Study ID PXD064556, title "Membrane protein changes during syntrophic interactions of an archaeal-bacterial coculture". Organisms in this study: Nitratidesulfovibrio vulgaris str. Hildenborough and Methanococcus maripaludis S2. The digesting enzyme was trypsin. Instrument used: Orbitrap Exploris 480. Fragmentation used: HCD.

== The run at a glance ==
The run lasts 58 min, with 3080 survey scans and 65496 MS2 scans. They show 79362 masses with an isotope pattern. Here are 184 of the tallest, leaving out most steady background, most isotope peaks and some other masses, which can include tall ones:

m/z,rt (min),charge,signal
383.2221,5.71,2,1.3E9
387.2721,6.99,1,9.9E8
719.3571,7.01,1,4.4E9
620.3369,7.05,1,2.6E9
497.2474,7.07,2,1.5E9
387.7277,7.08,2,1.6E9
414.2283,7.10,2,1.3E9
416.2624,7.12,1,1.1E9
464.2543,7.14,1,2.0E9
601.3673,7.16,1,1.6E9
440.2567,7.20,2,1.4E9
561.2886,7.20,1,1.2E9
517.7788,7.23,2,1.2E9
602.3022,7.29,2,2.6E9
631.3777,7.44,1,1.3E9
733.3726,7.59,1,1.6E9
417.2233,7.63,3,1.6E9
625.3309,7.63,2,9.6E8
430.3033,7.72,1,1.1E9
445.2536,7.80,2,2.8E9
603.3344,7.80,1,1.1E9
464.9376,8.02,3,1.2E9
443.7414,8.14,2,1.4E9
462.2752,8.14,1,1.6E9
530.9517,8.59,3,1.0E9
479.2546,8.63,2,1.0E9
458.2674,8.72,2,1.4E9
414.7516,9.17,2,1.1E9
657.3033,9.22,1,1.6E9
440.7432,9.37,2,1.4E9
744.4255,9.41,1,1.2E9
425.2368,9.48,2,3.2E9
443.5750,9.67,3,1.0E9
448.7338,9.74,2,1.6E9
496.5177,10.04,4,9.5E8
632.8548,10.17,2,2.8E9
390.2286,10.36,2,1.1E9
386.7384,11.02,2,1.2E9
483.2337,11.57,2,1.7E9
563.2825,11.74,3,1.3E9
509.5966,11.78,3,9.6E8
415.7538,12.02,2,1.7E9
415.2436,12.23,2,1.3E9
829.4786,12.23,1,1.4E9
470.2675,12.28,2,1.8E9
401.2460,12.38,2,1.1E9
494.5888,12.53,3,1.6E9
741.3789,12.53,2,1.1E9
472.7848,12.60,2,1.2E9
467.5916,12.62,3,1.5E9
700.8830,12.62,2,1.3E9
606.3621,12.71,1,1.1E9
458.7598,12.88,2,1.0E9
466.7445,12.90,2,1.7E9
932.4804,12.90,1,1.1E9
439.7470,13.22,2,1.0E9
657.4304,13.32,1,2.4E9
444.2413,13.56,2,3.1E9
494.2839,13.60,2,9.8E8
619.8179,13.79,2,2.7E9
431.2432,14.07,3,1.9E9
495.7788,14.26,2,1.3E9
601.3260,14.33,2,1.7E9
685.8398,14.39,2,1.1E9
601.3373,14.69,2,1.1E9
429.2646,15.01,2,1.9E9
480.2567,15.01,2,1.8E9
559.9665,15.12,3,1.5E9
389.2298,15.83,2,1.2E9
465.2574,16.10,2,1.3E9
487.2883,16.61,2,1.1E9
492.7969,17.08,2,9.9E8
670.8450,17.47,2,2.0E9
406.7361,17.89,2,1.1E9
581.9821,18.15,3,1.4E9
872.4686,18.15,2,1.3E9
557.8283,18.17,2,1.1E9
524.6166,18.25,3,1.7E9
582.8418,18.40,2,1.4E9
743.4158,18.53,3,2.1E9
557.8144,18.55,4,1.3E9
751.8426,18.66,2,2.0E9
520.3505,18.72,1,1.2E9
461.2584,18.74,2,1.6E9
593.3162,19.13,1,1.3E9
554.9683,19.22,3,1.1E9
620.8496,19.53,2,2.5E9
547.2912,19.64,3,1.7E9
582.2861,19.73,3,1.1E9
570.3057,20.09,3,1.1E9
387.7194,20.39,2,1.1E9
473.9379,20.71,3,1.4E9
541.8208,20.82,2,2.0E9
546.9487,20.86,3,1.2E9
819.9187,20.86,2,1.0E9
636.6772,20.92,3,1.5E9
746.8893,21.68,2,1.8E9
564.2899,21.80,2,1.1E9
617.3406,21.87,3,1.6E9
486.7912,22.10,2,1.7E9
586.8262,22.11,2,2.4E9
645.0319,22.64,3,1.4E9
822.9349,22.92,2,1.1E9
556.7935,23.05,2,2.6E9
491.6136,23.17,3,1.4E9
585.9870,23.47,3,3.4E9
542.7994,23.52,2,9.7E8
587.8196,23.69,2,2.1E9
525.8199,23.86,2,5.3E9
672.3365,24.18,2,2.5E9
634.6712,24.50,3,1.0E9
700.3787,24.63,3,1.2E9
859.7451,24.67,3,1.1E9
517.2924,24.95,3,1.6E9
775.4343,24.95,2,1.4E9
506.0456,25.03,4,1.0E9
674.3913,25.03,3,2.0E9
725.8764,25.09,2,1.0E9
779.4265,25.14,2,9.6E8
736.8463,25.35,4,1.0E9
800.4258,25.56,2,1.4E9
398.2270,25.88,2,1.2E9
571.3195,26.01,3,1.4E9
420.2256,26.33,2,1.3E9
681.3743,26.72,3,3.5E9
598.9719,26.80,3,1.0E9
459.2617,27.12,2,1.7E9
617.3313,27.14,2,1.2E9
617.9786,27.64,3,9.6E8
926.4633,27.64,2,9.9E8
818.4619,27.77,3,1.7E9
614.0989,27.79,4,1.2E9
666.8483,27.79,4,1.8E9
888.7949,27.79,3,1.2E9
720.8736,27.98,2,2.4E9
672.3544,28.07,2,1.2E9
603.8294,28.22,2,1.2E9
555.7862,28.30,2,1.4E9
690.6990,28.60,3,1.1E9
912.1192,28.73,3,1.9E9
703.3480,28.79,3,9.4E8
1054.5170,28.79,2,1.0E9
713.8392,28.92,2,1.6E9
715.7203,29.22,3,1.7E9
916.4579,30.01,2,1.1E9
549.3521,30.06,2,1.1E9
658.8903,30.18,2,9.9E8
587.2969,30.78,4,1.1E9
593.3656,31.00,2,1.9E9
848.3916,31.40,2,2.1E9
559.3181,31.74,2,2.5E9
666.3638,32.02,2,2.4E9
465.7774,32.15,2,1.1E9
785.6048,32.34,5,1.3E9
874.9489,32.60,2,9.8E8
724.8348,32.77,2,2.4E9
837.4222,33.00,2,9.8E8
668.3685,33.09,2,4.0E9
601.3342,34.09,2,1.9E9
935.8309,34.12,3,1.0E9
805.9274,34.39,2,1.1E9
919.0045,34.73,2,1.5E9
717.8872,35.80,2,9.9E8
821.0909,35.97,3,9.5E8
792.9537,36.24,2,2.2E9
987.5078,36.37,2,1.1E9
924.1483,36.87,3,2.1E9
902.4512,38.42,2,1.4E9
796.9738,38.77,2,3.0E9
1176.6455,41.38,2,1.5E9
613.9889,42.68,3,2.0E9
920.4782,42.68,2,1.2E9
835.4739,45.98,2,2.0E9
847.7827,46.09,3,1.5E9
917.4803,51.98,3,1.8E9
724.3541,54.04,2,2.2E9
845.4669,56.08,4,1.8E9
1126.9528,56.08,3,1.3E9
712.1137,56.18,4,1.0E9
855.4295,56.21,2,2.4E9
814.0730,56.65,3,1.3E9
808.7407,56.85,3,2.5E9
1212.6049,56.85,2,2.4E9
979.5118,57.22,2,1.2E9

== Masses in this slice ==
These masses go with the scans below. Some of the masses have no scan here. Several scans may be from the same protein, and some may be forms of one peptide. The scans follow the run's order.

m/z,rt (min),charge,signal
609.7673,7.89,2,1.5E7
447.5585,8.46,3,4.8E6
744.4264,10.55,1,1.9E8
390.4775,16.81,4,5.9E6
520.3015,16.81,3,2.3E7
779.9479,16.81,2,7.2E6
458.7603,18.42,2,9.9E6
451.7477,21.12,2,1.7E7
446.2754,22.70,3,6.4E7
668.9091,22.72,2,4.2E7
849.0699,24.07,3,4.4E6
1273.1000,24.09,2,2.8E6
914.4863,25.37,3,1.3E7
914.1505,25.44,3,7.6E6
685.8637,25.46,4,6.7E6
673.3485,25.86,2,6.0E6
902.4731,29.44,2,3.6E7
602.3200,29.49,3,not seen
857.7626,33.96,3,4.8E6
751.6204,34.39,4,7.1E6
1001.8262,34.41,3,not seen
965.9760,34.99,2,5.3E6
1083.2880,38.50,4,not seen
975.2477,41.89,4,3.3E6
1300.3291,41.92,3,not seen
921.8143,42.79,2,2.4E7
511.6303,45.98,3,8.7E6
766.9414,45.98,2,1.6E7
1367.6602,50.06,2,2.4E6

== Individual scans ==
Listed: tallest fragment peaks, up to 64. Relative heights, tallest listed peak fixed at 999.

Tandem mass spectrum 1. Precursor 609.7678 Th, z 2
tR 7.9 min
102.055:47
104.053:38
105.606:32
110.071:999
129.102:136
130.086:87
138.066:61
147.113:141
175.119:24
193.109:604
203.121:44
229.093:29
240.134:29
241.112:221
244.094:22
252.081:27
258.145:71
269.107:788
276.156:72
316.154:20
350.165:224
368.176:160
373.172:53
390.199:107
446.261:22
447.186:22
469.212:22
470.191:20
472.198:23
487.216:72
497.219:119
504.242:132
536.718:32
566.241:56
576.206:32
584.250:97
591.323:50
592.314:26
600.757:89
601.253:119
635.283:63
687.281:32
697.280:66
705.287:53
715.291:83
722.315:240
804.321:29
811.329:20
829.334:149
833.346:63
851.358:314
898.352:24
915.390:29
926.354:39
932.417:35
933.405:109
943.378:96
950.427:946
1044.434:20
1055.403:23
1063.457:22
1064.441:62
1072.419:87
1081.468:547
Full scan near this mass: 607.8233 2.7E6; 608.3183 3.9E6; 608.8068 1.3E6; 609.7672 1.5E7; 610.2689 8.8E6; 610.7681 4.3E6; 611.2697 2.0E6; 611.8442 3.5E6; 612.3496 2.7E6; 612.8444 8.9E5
Peptide: HMVESMNNEK (firm)
Protein: Anhydromevalonate phosphate decarboxylase (MMP1288, Q6LXR1)
Fragment matches:
  102.055 immonium E
  104.053 immonium M
  110.071 immonium H
  129.102 y1-H2O
  130.086 y1-NH3
  147.113 y1
  229.093 int(NN)
  241.112 a2
  244.094 int(NE)
  258.145 y2-H2O
  269.107 b2
  276.156 y2
  350.165 b3-H2O
  368.176 b3
  373.172 y3-NH3
  390.199 y3
  472.198 b8²⁺
  487.216 y4-NH3
  497.219 b4
  504.242 y4
  536.718 b9²⁺
  566.241 b5-H2O
  584.250 b5
  600.757 prec-H2O²⁺
  601.253 prec-NH3²⁺
  635.283 y5
  697.280 b6-H2O
  705.287 y6-NH3
  715.291 b6
  722.315 y6
  811.329 b7-H2O
  829.334 b7
  833.346 y7-H2O
  851.358 y7
  926.354 b8-NH3
  932.417 y8-H2O
  933.405 y8-NH3
  943.378 b8
  950.427 y8
  1055.403 b9-NH3
  1063.457 y9-H2O
  1064.441 y9-NH3
  1072.419 b9
  1081.468 y9

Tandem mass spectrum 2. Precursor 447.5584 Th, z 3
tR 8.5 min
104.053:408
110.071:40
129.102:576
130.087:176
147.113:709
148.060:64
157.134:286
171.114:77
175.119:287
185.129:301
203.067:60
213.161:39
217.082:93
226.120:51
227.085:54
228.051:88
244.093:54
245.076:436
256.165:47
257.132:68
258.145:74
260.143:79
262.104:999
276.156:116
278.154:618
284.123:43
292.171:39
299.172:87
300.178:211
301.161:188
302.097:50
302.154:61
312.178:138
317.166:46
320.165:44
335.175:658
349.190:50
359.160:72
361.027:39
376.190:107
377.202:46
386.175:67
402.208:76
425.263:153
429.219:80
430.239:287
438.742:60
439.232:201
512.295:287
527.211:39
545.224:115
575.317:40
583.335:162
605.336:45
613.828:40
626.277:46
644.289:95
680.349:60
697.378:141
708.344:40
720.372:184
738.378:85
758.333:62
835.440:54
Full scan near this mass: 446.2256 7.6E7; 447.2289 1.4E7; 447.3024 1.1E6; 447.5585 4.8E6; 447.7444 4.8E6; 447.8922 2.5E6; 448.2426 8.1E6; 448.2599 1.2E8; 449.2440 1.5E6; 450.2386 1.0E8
Peptide: DKDEGVNASIHR (firm)
Protein: Anhydromevalonate phosphate decarboxylase (MMP1288, Q6LXR1)
Fragment matches:
  110.071 immonium H
  175.119 y1
  226.120 b2-H2O
  292.171 y5²⁺
  312.178 y2
  349.190 y6²⁺
  359.160 b3
  425.263 y3
  512.295 y4
  527.211 b5-H2O
  545.224 b5
  583.335 y5
  626.277 b6-H2O
  644.289 b6
  680.349 y6-NH3
  697.378 y6
  758.333 b7

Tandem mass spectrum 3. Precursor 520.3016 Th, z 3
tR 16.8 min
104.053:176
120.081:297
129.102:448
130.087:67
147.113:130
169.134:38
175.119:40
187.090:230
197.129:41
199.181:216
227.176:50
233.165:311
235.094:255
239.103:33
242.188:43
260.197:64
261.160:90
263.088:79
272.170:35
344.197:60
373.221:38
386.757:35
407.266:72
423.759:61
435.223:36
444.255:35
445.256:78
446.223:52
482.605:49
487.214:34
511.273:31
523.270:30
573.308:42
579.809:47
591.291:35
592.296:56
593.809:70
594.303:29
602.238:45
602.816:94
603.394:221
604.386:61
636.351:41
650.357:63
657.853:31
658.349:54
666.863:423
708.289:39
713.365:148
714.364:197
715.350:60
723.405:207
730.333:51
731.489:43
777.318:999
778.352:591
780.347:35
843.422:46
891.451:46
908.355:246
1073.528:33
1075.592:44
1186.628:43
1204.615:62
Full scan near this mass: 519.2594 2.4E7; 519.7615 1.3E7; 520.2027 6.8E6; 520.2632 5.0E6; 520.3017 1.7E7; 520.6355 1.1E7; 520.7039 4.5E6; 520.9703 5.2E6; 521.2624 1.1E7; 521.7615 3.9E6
Peptide: ILKENDDKPVFIK (firm)
Protein: Anhydromevalonate phosphate decarboxylase (MMP1288, Q6LXR1)
Fragment matches:
  120.081 immonium F
  129.102 y1-H2O
  130.087 y1-NH3
  147.113 y1
  169.134 b3-H2O²⁺
  199.181 a2
  227.176 b2
  242.188 y2-H2O
  260.197 y2
  344.197 int(PVF)
  407.266 y3
  423.759 y7²⁺
  482.605 y12³⁺
  487.214 int(KEND)
  593.809 y10-H2O²⁺
  594.303 y10-NH3²⁺
  602.816 y10²⁺
  603.394 y5
  650.357 b11²⁺
  657.853 y11-H2O²⁺
  658.349 y11-NH3²⁺
  666.863 y11²⁺
  723.405 y12²⁺
  731.489 y6
  1204.615 y10

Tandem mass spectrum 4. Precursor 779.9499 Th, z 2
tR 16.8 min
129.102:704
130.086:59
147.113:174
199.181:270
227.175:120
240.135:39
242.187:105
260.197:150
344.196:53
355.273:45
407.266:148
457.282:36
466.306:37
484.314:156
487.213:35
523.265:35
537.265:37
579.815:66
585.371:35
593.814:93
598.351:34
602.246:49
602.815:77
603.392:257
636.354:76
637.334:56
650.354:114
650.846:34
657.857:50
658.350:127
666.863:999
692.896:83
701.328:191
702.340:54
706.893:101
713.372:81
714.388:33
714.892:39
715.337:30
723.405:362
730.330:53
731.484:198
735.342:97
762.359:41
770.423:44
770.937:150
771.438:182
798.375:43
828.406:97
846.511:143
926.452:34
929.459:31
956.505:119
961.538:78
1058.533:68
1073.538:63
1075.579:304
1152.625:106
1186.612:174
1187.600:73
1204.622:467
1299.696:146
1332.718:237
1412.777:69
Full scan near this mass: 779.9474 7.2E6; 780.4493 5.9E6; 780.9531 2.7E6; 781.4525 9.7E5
Same neutral mass as scan 3, in a different charge state and at about the same time. The peaks in common include scan 3's y2, y3, y5, y6, y10, y10²⁺, y11²⁺ and y12²⁺.
Peptide: ILKENDDKPVFIK (firm)
Protein: Anhydromevalonate phosphate decarboxylase (MMP1288, Q6LXR1)
Fragment matches:
  129.102 y1-H2O
  130.086 y1-NH3
  147.113 y1
  199.181 a2
  227.175 b2
  242.187 y2-H2O
  260.197 y2
  344.196 int(PVF)
  355.273 b3
  407.266 y3
  457.282 int(PVFI)
  466.306 b4-H2O
  484.314 b4
  487.213 int(KEND)
  593.814 y10-H2O²⁺
  598.351 b5
  602.815 y10²⁺
  603.392 y5
  650.354 b11²⁺
  657.857 y11-H2O²⁺
  658.350 y11-NH3²⁺
  666.863 y11²⁺
  706.893 b12²⁺
  714.892 y12-NH3²⁺
  723.405 y12²⁺
  731.484 y6
  770.937 prec-H2O²⁺
  771.438 prec-NH3²⁺
  828.406 b7
  846.511 y7
  956.505 b8
  961.538 y8
  1075.579 y9
  1152.625 b10
  1186.612 y10-H2O
  1187.600 y10-NH3
  1204.622 y10
  1299.696 b11
  1332.718 y11
  1412.777 b12

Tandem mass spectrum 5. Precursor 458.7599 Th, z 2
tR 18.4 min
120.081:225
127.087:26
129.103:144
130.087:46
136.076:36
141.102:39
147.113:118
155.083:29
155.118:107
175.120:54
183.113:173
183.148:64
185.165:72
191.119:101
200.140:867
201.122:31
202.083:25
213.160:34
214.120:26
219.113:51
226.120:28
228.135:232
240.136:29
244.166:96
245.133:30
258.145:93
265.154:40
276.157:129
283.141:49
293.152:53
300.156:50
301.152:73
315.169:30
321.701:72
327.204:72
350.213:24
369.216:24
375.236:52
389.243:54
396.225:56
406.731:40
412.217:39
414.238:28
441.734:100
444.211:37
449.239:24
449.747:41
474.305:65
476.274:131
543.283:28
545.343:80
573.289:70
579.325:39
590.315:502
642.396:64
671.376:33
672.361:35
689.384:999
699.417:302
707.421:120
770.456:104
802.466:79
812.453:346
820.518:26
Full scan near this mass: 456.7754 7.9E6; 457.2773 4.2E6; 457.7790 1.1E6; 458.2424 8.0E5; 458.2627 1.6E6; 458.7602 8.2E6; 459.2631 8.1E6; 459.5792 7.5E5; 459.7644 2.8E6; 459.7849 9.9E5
Peptide: NLVNSIEK (tentative); or NIVNSIEK (tentative)
Mass alone cannot separate the I and L versions.
Protein: Anhydromevalonate phosphate decarboxylase (MMP1288, Q6LXR1)
Fragment matches (best match):
  129.103 y1-H2O
  130.087 y1-NH3
  147.113 y1
  183.113 int(SI-H2O)
  185.165 int(LV-CO)
  200.140 a2
  201.122 int(SI)
  202.083 int(NS)
  213.160 int(LV)
  214.120 int(VN)
  228.135 b2
  258.145 y2-H2O
  276.157 y2
  283.141 int(VNS-H2O)
  301.152 int(VNS)
  315.169 int(NSI)
  327.204 b3
  389.243 y3
  414.238 int(LVNS)
  444.211 int(NSIE)
  476.274 y4
  573.289 y5-NH3
  590.315 y5
  671.376 y6-H2O
  672.361 y6-NH3
  689.384 y6
  802.466 y7

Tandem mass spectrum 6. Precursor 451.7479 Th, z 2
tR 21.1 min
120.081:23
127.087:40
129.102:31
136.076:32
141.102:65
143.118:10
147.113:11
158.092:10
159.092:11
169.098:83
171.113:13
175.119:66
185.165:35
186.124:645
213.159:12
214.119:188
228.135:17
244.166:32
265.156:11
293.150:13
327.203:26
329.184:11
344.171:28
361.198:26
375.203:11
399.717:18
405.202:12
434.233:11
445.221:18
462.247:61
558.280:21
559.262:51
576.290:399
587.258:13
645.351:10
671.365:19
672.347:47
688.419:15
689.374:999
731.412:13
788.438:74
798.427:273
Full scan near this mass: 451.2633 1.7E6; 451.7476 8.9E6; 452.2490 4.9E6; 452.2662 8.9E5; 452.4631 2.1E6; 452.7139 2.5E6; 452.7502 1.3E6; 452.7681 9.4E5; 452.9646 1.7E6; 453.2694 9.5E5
Peptide: NLVNSVEK (tentative)
Protein: a variant or close relative of Anhydromevalonate phosphate decarboxylase (MMP1288, Q6LXR1), if the peptide is right
Fragment matches:
  129.102 y1-H2O
  147.113 y1
  228.135 b2
  327.203 b3
  329.184 y6-H2O²⁺
  445.221 y4-NH3
  462.247 y4
  558.280 y5-H2O
  559.262 y5-NH3
  576.290 y5
  788.438 y7

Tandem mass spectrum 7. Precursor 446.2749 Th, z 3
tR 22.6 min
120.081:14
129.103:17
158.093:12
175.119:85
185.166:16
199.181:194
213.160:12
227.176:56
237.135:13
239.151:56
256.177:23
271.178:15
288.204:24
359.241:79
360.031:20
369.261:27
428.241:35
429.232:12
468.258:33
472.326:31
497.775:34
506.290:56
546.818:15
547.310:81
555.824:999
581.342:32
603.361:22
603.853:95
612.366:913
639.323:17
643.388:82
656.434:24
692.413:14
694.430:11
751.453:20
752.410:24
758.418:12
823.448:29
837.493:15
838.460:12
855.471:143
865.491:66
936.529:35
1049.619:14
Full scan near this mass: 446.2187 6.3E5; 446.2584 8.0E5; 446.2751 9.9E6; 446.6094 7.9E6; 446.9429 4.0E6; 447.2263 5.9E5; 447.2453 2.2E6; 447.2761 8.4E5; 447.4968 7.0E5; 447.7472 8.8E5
Peptide: ILVRPDGNLAIR (firm)
Protein: Anhydromevalonate phosphate decarboxylase (MMP1288, Q6LXR1)
Fragment matches:
  158.093 y1-NH3
  175.119 y1
  185.166 int(LV-CO)
  199.181 a2
  213.160 int(LV)
  227.176 b2
  256.177 int(VR)
  271.178 y2-NH3
  288.204 y2
  359.241 y3
  369.261 int(LVR)
  428.241 y8²⁺
  468.258 int(VRPD)
  472.326 y4
  497.775 y9-NH3²⁺
  506.290 y9²⁺
  546.818 y10-H2O²⁺
  547.310 y10-NH3²⁺
  555.824 y10²⁺
  603.361 y11-H2O²⁺
  603.853 y11-NH3²⁺
  612.366 y11²⁺
  643.388 y6
  694.430 b6
  751.453 b7
  758.418 y7
  837.493 a8
  855.471 y8
  865.491 b8
  1049.619 b10

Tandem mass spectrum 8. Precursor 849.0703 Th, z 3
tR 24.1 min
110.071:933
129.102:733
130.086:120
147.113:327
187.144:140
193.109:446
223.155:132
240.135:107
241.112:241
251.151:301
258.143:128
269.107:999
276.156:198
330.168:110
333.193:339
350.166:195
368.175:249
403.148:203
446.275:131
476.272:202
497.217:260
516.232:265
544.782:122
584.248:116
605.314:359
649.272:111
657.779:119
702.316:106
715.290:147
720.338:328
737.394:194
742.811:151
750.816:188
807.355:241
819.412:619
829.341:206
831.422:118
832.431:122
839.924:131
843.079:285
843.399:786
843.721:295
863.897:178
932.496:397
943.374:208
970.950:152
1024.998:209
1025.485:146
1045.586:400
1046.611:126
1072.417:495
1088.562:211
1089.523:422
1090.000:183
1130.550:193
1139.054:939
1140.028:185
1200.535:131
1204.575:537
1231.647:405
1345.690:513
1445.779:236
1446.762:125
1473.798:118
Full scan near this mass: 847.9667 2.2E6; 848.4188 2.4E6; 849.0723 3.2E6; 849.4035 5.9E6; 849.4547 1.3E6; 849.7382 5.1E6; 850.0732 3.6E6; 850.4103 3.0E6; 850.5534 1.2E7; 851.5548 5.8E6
Against scan 1, the neutral mass is about 1326.67 Da heavier. Recurring here: scan 1's b4, b5, b6, b7, b8, b9, y1 and y2.
Peptide: HMVESMNNEKNGELIVDESLEK (firm)
Protein: Anhydromevalonate phosphate decarboxylase (MMP1288, Q6LXR1)
Fragment matches:
  110.071 immonium H
  129.102 y1-H2O
  130.086 y1-NH3
  147.113 y1
  241.112 a2
  258.143 y2-H2O
  269.107 b2
  276.156 y2
  330.168 int(ESL)
  350.166 b3-H2O
  368.175 b3
  476.272 y4
  497.217 b4
  584.248 b5
  605.314 y5
  649.272 b11-NH3²⁺
  657.779 b11²⁺
  715.290 b6
  720.338 y6
  737.394 y13²⁺
  750.816 b13²⁺
  807.355 b14²⁺
  819.412 y7
  829.341 b7
  843.079 prec-H2O³⁺
  843.399 prec-NH3³⁺
  863.897 b15²⁺
  932.496 y8
  943.374 b8
  970.950 b17²⁺
  1024.998 y18²⁺
  1045.586 y9
  1072.417 b9
  1089.523 y19²⁺
  1130.550 y20-NH3²⁺
  1139.054 y20²⁺
  1200.535 b10
  1204.575 y21²⁺
  1231.647 y11
  1345.690 y12
  1473.798 y13

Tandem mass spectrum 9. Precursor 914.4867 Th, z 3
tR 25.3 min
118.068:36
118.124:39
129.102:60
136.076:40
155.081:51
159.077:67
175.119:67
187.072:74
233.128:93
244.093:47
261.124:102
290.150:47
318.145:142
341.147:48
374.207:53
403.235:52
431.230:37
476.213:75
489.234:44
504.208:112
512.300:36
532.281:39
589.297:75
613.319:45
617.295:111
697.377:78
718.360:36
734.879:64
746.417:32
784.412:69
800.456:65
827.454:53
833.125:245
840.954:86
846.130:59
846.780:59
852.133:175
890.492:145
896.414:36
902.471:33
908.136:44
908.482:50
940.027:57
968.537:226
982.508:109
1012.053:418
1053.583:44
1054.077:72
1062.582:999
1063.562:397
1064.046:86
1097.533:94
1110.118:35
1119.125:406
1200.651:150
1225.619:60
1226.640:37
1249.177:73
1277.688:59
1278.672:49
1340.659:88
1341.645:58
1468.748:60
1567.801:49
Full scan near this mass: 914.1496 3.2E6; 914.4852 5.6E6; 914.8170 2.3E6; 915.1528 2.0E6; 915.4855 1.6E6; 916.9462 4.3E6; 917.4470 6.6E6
Peptide: DAGPYLTSGVVIVKDKDEGVNASIHR isolated at M+1 (firm)
Protein: Anhydromevalonate phosphate decarboxylase (MMP1288, Q6LXR1)
Fragment matches:
  136.076 immonium Y
  155.081 int(GP)
  159.077 a2
  175.119 y1
  187.072 b2
  233.128 int(PY-CO)
  244.093 b3
  261.124 int(PY)
  318.145 int(GPY)
  341.147 b4
  374.207 int(PYL)
  431.230 int(GPYL)
  476.213 a5
  504.208 b5
  512.300 y4
  589.297 a6
  613.319 y11²⁺
  617.295 b6
  697.377 y6
  734.879 y13²⁺
  784.412 y14²⁺
  833.125 y23³⁺
  840.954 y15²⁺
  852.133 y24³⁺
  890.492 y16²⁺
  908.136 prec-H2O³⁺
  908.482 prec-NH3³⁺
  940.027 y17²⁺
  968.537 y18²⁺
  982.508 y9
  1012.053 y19²⁺
  1062.582 y20²⁺
  1097.533 y10
  1110.118 y21-H2O²⁺
  1119.125 y21²⁺
  1200.651 y22²⁺
  1249.177 y23²⁺
  1277.688 y24²⁺
  1340.659 y12
  1468.748 y13

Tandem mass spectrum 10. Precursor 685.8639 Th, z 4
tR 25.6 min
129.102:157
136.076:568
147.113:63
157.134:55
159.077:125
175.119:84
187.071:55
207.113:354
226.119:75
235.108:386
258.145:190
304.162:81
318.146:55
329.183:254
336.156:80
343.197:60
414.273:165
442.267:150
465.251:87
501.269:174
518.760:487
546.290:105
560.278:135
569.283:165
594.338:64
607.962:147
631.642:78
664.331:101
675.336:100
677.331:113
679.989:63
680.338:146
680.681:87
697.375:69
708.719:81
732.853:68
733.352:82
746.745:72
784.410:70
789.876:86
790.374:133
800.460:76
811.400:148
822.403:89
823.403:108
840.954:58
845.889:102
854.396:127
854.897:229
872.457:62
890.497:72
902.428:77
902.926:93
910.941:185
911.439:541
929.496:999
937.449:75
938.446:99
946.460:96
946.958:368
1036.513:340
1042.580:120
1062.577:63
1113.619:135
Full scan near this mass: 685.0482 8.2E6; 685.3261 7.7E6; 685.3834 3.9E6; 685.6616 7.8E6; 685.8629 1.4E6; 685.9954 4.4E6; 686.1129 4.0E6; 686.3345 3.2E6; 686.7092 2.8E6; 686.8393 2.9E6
Peptide: DAGPYLTSGVVIVKDKDEGVNASIHR (good)
Protein: Anhydromevalonate phosphate decarboxylase (MMP1288, Q6LXR1)
Fragment matches:
  136.076 immonium Y
  159.077 a2
  175.119 y1
  187.071 b2
  697.375 y6
  708.719 y20³⁺
  784.410 y14²⁺
  840.954 y15²⁺
  890.497 y16²⁺
  1062.577 y20²⁺
Likely interfering peptide: TGVALPEETIAAAK, 2+, precursor 685.88. Ions: y1 147.113, b3 258.145, b4 329.183, b5 442.267, y9 929.496, y10 1042.580, y11 1113.619

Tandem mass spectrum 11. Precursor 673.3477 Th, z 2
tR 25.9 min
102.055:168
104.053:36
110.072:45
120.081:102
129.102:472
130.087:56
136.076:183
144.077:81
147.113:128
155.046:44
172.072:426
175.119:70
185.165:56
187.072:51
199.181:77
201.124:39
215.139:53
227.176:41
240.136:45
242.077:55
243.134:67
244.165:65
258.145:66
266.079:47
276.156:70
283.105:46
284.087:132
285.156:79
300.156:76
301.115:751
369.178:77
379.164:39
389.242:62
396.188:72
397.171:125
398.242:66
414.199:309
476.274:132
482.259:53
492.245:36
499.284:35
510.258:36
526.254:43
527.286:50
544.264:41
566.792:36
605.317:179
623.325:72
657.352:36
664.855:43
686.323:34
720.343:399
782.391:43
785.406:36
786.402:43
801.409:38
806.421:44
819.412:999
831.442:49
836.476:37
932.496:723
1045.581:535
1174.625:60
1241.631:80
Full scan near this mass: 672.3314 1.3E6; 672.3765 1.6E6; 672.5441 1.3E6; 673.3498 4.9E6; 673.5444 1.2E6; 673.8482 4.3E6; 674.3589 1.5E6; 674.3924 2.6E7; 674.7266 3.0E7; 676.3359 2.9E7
Compared with scan 8, this peptide measures about 1199.51 Da lighter. The peaks in common include scan 8's y1, y2, y4, y5, y6, y7, y8 and y9.
Peptide: NGELIVDESLEK (firm)
Protein: Anhydromevalonate phosphate decarboxylase (MMP1288, Q6LXR1)
Fragment matches:
  102.055 immonium E
  129.102 y1-H2O
  130.087 y1-NH3
  144.077 a2
  147.113 y1
  155.046 b2-NH3
  172.072 b2
  187.072 int(GE)
  199.181 int(LI-CO)
  201.124 int(SL)
  215.139 int(EL-CO)
  227.176 int(LI)
  243.134 int(EL)
  258.145 y2-H2O
  276.156 y2
  283.105 b3-H2O
  284.087 b3-NH3
  300.156 int(GEL)
  301.115 b3
  389.242 y3
  396.188 b4-H2O
  397.171 b4-NH3
  414.199 b4
  476.274 y4
  510.258 b5-NH3
  527.286 b5
  605.317 y5
  720.343 y6
  801.409 y7-H2O
  819.412 y7
  932.496 y8
  1045.581 y9
  1174.625 y10

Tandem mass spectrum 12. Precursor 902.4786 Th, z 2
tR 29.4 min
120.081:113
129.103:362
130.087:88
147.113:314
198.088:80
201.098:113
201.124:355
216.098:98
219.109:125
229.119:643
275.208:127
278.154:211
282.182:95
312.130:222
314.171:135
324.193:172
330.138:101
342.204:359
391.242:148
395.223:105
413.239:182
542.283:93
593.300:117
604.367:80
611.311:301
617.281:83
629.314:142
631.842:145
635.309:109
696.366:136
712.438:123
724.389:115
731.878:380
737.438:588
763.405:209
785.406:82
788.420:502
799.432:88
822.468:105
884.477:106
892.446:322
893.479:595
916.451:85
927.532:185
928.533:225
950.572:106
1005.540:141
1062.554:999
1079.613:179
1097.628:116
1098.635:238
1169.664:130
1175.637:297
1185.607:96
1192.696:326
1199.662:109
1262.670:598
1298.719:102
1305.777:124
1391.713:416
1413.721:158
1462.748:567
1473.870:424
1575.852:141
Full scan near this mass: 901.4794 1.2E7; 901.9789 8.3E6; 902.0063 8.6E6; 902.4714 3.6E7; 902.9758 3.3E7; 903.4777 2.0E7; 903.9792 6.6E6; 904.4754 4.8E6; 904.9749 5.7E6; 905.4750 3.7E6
Peptide: EVIAESLGIEKEDLMK (firm)
Protein: Anhydromevalonate phosphate decarboxylase (MMP1288, Q6LXR1)
Fragment matches:
  129.103 y1-H2O
  130.087 y1-NH3
  147.113 y1
  201.124 a2
  229.119 b2
  278.154 y2
  314.171 int(IAE)
  324.193 b3-H2O
  342.204 b3
  391.242 y3
  413.239 b4
  542.283 b5
  611.311 b6-H2O
  629.314 b6
  631.842 y11²⁺
  635.309 y5
  696.366 y12²⁺
  724.389 b7-H2O
  731.878 y13²⁺
  763.405 y6
  788.420 y14²⁺
  892.446 y7
  893.479 prec-H2O²⁺
  1005.540 y8
  1062.554 y9
  1175.637 y10
  1262.670 y11
  1391.713 y12
  1413.721 b13
  1462.748 y13
  1575.852 y14

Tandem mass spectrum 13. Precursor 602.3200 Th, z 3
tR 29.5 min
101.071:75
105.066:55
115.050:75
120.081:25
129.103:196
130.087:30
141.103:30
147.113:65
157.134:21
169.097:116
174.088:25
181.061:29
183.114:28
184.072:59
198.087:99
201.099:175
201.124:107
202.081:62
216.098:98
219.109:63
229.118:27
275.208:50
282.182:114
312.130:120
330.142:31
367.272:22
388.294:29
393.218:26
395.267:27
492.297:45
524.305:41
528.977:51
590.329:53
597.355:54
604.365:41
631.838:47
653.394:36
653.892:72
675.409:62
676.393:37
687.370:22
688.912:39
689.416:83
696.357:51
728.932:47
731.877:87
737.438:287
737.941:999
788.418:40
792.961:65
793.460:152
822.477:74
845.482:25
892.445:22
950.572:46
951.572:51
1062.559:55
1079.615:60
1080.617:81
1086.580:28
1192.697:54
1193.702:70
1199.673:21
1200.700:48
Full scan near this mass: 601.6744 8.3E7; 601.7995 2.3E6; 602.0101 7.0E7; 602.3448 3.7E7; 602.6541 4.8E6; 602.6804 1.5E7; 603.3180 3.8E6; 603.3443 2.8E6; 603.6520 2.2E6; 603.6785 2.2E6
Peptide: EVIAESLGIEKEDLMK isolated at M+1 (good)
Protein: Anhydromevalonate phosphate decarboxylase (MMP1288, Q6LXR1)
Fragment matches:
  129.103 y1-H2O
  130.087 y1-NH3
  147.113 y1
  201.124 a2
  229.118 b2
  631.838 y11²⁺
  696.357 y12²⁺
  731.877 y13²⁺
  788.418 y14²⁺
  892.445 y7
  1062.559 y9

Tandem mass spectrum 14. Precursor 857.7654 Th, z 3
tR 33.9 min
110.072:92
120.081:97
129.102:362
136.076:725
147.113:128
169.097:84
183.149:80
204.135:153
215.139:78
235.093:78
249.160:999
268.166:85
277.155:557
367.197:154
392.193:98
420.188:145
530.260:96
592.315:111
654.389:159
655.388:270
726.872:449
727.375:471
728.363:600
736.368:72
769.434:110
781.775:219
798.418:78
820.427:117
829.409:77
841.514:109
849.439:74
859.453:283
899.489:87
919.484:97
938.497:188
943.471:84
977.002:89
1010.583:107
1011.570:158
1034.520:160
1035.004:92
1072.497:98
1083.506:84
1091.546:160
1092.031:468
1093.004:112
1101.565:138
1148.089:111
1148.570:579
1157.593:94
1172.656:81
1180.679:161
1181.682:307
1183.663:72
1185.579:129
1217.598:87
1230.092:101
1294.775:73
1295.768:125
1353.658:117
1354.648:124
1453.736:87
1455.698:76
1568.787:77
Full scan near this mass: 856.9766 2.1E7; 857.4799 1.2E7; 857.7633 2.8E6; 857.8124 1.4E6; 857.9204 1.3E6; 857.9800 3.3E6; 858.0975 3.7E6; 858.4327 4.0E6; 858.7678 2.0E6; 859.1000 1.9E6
Peptide: LYIDDDLEKIHDYPIPTYYGK (good)
Protein: Anhydromevalonate phosphate decarboxylase (MMP1288, Q6LXR1)
Fragment matches:
  110.072 immonium H
  129.102 y1-H2O
  136.076 immonium Y
  147.113 y1
  204.135 y2
  249.160 a2
  277.155 b2
  367.197 y3
  530.260 y4
  728.363 y6
  938.497 y8
  1101.565 y9
  1353.658 y11

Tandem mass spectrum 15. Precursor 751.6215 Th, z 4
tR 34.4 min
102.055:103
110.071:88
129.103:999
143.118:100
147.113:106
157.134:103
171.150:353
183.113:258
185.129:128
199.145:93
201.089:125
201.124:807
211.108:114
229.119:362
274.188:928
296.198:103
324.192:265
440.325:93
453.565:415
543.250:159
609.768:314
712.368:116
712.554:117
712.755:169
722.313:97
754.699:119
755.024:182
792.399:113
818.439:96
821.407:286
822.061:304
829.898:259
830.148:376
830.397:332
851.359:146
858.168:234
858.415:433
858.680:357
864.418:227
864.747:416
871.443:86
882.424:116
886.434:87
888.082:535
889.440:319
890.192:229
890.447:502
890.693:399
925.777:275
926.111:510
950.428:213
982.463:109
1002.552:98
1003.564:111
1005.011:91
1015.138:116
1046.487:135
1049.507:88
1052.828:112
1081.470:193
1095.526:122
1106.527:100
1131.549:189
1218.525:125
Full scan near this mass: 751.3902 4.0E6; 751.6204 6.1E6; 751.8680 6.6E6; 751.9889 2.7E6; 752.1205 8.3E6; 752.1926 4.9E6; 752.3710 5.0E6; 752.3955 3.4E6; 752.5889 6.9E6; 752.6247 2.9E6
Against scan 1, this peptide measures about 1784.94 Da heavier. The peaks in common include scan 1's y1, y6, y7, y8 and y9.
Peptide: EVIAESLGIEKEDLMKHMVESMNNEK (firm)
Protein: Anhydromevalonate phosphate decarboxylase (MMP1288, Q6LXR1)
Fragment matches:
  102.055 a1
  110.071 immonium H
  129.103 y1-H2O
  147.113 y1
  201.124 a2
  211.108 b2-H2O
  229.119 b2
  324.192 b3-H2O
  609.768 y10²⁺
  722.313 y6
  754.699 y19³⁺
  792.399 y20³⁺
  821.407 y21³⁺
  851.359 y7
  864.418 y22³⁺
  864.747 y22³⁺ M+1
  888.082 y23³⁺
  925.777 y24³⁺
  926.111 y24³⁺ M+1
  950.428 y8
  1046.487 y17²⁺
  1081.470 y9
  1131.549 y19²⁺
  1218.525 y10

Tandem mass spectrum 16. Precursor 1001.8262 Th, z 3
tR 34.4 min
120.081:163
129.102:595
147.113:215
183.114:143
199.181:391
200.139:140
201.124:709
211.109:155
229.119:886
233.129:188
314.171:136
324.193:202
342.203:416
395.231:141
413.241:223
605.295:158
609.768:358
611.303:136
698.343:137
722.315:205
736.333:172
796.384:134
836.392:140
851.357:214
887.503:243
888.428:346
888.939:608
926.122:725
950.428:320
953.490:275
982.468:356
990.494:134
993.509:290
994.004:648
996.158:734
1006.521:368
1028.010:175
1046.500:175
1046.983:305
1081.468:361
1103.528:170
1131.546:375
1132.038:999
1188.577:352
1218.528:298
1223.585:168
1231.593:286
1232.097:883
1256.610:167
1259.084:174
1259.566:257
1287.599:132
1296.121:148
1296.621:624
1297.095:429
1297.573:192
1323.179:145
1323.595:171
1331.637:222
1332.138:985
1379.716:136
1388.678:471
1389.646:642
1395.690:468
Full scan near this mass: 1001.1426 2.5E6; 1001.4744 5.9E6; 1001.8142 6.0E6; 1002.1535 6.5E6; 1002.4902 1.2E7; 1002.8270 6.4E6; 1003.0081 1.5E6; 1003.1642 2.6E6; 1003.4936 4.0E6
Same neutral mass as scan 15, in a different charge state and at about the same time. Shared peaks include scan 15's b2, y1, y6, y7, y8, y9, y10 and y10²⁺.
Peptide: EVIAESLGIEKEDLMKHMVESMNNEK (good)
Protein: Anhydromevalonate phosphate decarboxylase (MMP1288, Q6LXR1)
Fragment matches:
  129.102 y1-H2O
  147.113 y1
  201.124 a2
  211.109 b2-H2O
  229.119 b2
  314.171 int(IAE)
  324.193 b3-H2O
  342.203 b3
  395.231 b4-H2O
  413.241 b4
  609.768 y10²⁺
  611.303 b6-H2O
  722.315 y6
  851.357 y7
  950.428 y8
  953.490 b17-NH3²⁺
  1081.468 y9
  1218.528 y10
  1231.593 y21²⁺
  1287.599 y22-NH3²⁺
  1296.121 y22²⁺
  1331.637 y23²⁺

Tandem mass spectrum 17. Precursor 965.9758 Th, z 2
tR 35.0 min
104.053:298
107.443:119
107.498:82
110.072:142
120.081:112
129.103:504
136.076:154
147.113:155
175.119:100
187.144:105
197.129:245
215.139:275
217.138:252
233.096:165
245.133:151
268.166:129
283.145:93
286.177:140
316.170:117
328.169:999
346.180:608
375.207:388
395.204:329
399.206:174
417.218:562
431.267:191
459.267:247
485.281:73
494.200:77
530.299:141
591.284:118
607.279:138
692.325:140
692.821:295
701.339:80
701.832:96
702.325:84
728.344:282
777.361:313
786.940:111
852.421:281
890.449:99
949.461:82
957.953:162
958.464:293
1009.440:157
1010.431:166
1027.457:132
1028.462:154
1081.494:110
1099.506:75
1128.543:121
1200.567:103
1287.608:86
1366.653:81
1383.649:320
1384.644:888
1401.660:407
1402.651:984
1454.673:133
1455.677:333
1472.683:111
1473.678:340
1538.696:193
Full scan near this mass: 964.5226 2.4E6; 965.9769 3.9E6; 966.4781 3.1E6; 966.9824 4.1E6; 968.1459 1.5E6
Peptide: not identified

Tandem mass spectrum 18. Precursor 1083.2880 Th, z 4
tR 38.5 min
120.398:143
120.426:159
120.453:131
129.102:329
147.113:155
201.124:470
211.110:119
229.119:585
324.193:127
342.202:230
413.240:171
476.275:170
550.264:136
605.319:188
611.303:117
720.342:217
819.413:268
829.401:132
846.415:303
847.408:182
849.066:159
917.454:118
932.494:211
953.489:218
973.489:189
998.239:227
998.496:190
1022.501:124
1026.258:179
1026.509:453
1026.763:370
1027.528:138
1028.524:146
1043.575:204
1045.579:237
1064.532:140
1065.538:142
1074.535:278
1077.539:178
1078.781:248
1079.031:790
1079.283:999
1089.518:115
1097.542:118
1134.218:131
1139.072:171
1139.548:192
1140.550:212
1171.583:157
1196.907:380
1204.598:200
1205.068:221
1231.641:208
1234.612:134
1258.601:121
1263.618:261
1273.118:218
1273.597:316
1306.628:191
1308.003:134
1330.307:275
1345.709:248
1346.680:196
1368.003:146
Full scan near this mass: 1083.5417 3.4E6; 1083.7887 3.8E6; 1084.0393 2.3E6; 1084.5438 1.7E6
Relative to scan 15, this peptide measures about 1326.67 Da heavier. Recurring here: that scan's b2 and y1. Moved by the same mass, divided by the ion's charge: scan 15's y10²⁺ to 1273.118 (y22²⁺ here), y19³⁺ to 1196.907 (y31³⁺ here), y20³⁺ to 1234.612 (y32³⁺ here), y21³⁺ to 1263.618 (y33³⁺ here), y22³⁺ to 1306.628 (y34³⁺ here).
Peptide: EVIAESLGIEKEDLMKHMVESMNNEKNGELIVDESLEK (good)
Protein: Anhydromevalonate phosphate decarboxylase (MMP1288, Q6LXR1)
Fragment matches:
  129.102 y1-H2O
  147.113 y1
  201.124 a2
  211.110 b2-H2O
  229.119 b2
  324.193 b3-H2O
  342.202 b3
  413.240 b4
  476.275 y4
  605.319 y5
  611.303 b6-H2O
  720.342 y6
  819.413 y7
  849.066 y22³⁺
  932.494 y8
  953.489 b17-NH3²⁺
  1026.258 y36⁴⁺
  1026.509 y36⁴⁺ M+1
  1026.763 y36⁴⁺ M+2
  1027.528 b18²⁺
  1045.579 y9
  1078.781 prec-H2O⁴⁺
  1079.031 prec-NH3⁴⁺
  1079.283 prec-NH3⁴⁺ M+1
  1089.518 y19²⁺
  1196.907 y31³⁺
  1231.641 y11
  1234.612 y32³⁺
  1263.618 y33³⁺
  1273.118 y22²⁺
  1306.628 y34³⁺
  1330.307 y35³⁺
  1368.003 y36³⁺

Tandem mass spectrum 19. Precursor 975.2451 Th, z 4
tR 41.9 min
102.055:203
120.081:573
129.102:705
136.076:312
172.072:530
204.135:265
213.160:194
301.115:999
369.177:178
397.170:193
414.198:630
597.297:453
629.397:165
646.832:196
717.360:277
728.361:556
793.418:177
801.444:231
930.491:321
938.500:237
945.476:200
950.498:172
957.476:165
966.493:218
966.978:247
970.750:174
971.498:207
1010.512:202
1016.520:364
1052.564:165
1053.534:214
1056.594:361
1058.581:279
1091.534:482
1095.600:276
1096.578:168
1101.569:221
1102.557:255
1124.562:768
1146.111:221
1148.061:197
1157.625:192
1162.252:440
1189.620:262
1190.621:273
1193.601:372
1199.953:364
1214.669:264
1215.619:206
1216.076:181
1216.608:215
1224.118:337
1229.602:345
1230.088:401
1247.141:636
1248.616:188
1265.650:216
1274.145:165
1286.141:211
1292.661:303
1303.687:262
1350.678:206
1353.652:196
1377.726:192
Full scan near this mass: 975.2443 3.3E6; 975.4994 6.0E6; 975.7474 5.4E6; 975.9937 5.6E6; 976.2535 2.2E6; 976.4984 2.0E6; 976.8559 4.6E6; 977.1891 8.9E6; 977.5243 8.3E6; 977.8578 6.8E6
Relative to scan 14, this peptide measures about 1326.68 Da heavier. The peaks in common include scan 14's y2, y6, y8, y9 and y11.
Peptide: NGELIVDESLEKLYIDDDLEKIHDYPIPTYYGK (good)
Protein: Anhydromevalonate phosphate decarboxylase (MMP1288, Q6LXR1)
Fragment matches:
  102.055 immonium E
  129.102 y1-H2O
  136.076 immonium Y
  172.072 b2
  204.135 y2
  301.115 b3
  397.170 b4-NH3
  414.198 b4
  728.361 y6
  793.418 b14-H2O²⁺
  938.500 y8
  970.750 prec-H2O⁴⁺
  1091.534 y18²⁺
  1101.569 y9
  1124.562 y28³⁺
  1148.061 y19²⁺
  1162.252 y29³⁺
  1199.953 y30³⁺
  1216.608 y10
  1229.602 y20²⁺
  1286.141 y21²⁺
  1353.652 y11
Likely interfering peptide: ISLFEKMTGADVIDSTSDDEKIVFVVKEGDIGAAIGK, 4+, precursor 975.27. Ions: y7 629.397, y9 801.444, y10 930.491, y11 1058.581, b12 1292.661

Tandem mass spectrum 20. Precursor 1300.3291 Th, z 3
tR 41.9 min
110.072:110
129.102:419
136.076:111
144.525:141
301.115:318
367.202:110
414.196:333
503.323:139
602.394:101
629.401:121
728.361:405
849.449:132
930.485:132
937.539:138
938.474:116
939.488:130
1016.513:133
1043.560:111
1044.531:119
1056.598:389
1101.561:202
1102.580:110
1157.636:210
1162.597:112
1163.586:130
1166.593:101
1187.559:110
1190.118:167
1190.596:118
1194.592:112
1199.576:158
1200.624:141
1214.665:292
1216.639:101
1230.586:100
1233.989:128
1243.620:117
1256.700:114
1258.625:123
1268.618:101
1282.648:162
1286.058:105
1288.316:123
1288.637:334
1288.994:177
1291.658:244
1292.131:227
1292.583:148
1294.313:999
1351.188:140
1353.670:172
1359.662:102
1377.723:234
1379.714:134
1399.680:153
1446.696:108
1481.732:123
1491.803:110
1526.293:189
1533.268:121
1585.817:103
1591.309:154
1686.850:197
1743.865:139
Peptide: NGELIVDESLEKLYIDDDLEKIHDYPIPTYYGK isolated at M+1 (tentative)
Protein: Anhydromevalonate phosphate decarboxylase (MMP1288, Q6LXR1), if the peptide is right
Fragment matches:
  110.072 immonium H
  129.102 y1-H2O
  136.076 immonium Y
  301.115 b3
  367.202 y3
  414.196 b4
  728.361 y6
  1101.561 y9
  1199.576 b11
  1294.313 prec-NH3³⁺
  1353.670 y11
  1585.817 b27²⁺

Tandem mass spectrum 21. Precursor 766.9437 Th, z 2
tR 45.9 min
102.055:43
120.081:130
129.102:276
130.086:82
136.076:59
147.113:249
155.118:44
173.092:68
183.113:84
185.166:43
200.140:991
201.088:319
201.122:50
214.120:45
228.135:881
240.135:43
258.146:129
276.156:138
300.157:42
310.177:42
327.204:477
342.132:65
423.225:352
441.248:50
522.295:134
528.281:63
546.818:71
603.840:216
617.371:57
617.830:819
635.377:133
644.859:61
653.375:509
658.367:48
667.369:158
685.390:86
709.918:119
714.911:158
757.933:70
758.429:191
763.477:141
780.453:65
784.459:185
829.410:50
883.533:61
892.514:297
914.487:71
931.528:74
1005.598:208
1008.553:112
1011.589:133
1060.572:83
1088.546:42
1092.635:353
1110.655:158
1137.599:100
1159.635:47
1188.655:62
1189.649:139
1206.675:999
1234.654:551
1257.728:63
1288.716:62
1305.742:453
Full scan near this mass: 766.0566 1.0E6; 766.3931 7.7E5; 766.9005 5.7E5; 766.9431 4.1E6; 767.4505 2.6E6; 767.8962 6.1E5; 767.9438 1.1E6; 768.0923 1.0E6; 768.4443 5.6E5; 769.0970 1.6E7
Peptide: NLVNSIEKLVFEK (tentative); or NIVNSIEKLVFEK (tentative)
Mass alone cannot separate the I and L versions.
Protein: Anhydromevalonate phosphate decarboxylase (MMP1288, Q6LXR1)
Fragment matches (best match):
  102.055 immonium E
  120.081 immonium F
  129.102 y1-H2O
  130.086 y1-NH3
  147.113 y1
  200.140 a2
  214.120 int(VN)
  228.135 b2
  258.146 y2-H2O
  276.156 y2
  310.177 b3-NH3
  327.204 b3
  423.225 y3
  441.248 b4
  522.295 y4
  528.281 b5
  546.818 y9²⁺
  603.840 y10²⁺
  617.371 y5-H2O
  635.377 y5
  644.859 y11-NH3²⁺
  653.375 y11²⁺
  709.918 y12²⁺
  757.933 prec-H2O²⁺
  758.429 prec-NH3²⁺
  763.477 y6
  892.514 y7
  1005.598 y8
  1011.589 b9
  1092.635 y9
  1110.655 b10
  1188.655 y10-H2O
  1189.649 y10-NH3
  1206.675 y10
  1257.728 b11
  1288.716 y11-NH3
  1305.742 y11

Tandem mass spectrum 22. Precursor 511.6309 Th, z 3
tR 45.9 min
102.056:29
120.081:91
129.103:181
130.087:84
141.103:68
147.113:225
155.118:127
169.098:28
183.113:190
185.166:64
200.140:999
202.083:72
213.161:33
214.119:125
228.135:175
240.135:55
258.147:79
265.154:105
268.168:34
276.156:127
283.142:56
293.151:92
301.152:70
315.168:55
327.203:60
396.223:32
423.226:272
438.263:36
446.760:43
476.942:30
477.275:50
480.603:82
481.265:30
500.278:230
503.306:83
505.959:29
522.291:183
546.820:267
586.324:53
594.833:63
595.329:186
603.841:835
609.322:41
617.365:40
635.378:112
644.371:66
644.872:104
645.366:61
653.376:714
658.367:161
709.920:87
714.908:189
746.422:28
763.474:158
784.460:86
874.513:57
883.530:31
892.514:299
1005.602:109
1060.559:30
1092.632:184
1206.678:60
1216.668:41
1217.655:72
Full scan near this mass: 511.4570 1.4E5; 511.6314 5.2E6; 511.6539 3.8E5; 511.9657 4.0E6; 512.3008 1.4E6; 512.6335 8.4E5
Peptide: NLVNSIEKLVFEK (tentative); or NIVNSIEKLVFEK (tentative)
Mass alone cannot separate the I and L versions.
Protein: Anhydromevalonate phosphate decarboxylase (MMP1288, Q6LXR1)
Fragment matches (best match):
  102.056 immonium E
  120.081 immonium F
  129.103 y1-H2O
  130.087 y1-NH3
  147.113 y1
  185.166 int(LV-CO)
  200.140 a2
  202.083 int(NS)
  213.161 int(LV)
  214.119 int(VN)
  228.135 b2
  258.147 y2-H2O
  276.156 y2
  283.142 int(VNS-H2O)
  301.152 int(VNS)
  315.168 int(NSI)
  327.203 b3
  423.226 y3
  446.760 y7²⁺
  503.306 y8²⁺
  505.959 prec-NH3³⁺
  522.291 y4
  546.820 y9²⁺
  594.833 y10-H2O²⁺
  595.329 y10-NH3²⁺
  603.841 y10²⁺
  617.365 y5-H2O
  635.378 y5
  644.371 y11-H2O²⁺
  644.872 y11-H2O²⁺ M+1
  653.376 y11²⁺
  709.920 y12²⁺
  763.474 y6
  874.513 y7-H2O
  892.514 y7
  1005.602 y8
  1092.632 y9
  1206.678 y10

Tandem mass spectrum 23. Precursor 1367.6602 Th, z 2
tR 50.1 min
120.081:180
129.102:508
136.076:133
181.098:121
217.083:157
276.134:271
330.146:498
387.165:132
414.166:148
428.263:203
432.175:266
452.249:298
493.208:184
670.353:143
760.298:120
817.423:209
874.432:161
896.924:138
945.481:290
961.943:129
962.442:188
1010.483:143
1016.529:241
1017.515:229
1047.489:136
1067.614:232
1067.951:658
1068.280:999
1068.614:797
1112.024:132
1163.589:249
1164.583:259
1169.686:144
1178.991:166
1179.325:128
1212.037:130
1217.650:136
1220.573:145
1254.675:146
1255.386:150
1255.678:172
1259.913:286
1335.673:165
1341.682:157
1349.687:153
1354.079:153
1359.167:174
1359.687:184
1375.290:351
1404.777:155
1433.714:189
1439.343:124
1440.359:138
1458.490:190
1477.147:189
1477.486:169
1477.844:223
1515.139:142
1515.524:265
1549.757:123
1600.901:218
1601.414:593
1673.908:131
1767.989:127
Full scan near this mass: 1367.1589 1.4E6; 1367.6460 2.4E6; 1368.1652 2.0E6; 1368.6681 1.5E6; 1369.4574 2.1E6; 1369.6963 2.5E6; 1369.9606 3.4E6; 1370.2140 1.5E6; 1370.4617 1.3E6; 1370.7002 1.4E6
Peptide: no peptide assigned

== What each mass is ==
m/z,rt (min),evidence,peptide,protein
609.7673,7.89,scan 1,HMVESMNNEK,Anhydromevalonate phosphate decarboxylase (Q6LXR1)
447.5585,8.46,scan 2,DKDEGVNASIHR,Anhydromevalonate phosphate decarboxylase (Q6LXR1)
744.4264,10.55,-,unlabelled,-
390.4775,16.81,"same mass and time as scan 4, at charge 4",ILKENDDKPVFIK,Anhydromevalonate phosphate decarboxylase (Q6LXR1)
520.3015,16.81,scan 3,ILKENDDKPVFIK,Anhydromevalonate phosphate decarboxylase (Q6LXR1)
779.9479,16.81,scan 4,ILKENDDKPVFIK,Anhydromevalonate phosphate decarboxylase (Q6LXR1)
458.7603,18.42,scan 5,NLVNSIEK (I or L uncertain),Anhydromevalonate phosphate decarboxylase (Q6LXR1)
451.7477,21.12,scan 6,NLVNSVEK (only a guess),"a variant or close relative of Anhydromevalonate phosphate decarboxylase (Q6LXR1), if the peptide is right"
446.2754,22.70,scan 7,ILVRPDGNLAIR,Anhydromevalonate phosphate decarboxylase (Q6LXR1)
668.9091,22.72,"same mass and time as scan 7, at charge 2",ILVRPDGNLAIR,Anhydromevalonate phosphate decarboxylase (Q6LXR1)
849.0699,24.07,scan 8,HMVESMNNEKNGELIVDESLEK,Anhydromevalonate phosphate decarboxylase (Q6LXR1)
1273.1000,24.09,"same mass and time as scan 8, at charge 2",HMVESMNNEKNGELIVDESLEK,Anhydromevalonate phosphate decarboxylase (Q6LXR1)
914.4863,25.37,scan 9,DAGPYLTSGVVIVKDKDEGVNASIHR isolated at M+1,Anhydromevalonate phosphate decarboxylase (Q6LXR1)
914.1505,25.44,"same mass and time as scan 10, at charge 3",DAGPYLTSGVVIVKDKDEGVNASIHR,Anhydromevalonate phosphate decarboxylase (Q6LXR1)
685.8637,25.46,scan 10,DAGPYLTSGVVIVKDKDEGVNASIHR,Anhydromevalonate phosphate decarboxylase (Q6LXR1)
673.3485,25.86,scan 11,NGELIVDESLEK,Anhydromevalonate phosphate decarboxylase (Q6LXR1)
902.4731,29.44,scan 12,EVIAESLGIEKEDLMK,Anhydromevalonate phosphate decarboxylase (Q6LXR1)
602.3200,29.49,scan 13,EVIAESLGIEKEDLMK isolated at M+1,Anhydromevalonate phosphate decarboxylase (Q6LXR1)
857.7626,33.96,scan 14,LYIDDDLEKIHDYPIPTYYGK,Anhydromevalonate phosphate decarboxylase (Q6LXR1)
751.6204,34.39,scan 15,EVIAESLGIEKEDLMKHMVESMNNEK,Anhydromevalonate phosphate decarboxylase (Q6LXR1)
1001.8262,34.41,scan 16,EVIAESLGIEKEDLMKHMVESMNNEK,Anhydromevalonate phosphate decarboxylase (Q6LXR1)
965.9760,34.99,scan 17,unlabelled,-
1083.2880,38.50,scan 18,EVIAESLGIEKEDLMKHMVESMNNEKNGELIVDESLEK,Anhydromevalonate phosphate decarboxylase (Q6LXR1)
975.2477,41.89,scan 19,NGELIVDESLEKLYIDDDLEKIHDYPIPTYYGK,Anhydromevalonate phosphate decarboxylase (Q6LXR1)
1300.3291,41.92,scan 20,NGELIVDESLEKLYIDDDLEKIHDYPIPTYYGK isolated at M+1 (uncertain),"Anhydromevalonate phosphate decarboxylase (Q6LXR1), if the peptide is right"
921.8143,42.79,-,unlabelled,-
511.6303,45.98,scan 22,NLVNSIEKLVFEK (I or L uncertain),Anhydromevalonate phosphate decarboxylase (Q6LXR1)
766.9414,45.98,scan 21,NLVNSIEKLVFEK (I or L uncertain),Anhydromevalonate phosphate decarboxylase (Q6LXR1)
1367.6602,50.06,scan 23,unlabelled,-

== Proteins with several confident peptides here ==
- Scans 1, 2, 3, 4, 5, 7, 8, 9, 10, 11, 12, 13, 14, 15, 16, 18, 19, 21 and 22: 14 peptides of Anhydromevalonate phosphate decarboxylase (MMP1288, Q6LXR1). These scans cover residues 4-16, 26-38 and 53-149 of its 425 residues. Scans 6 and 20 may belong here too.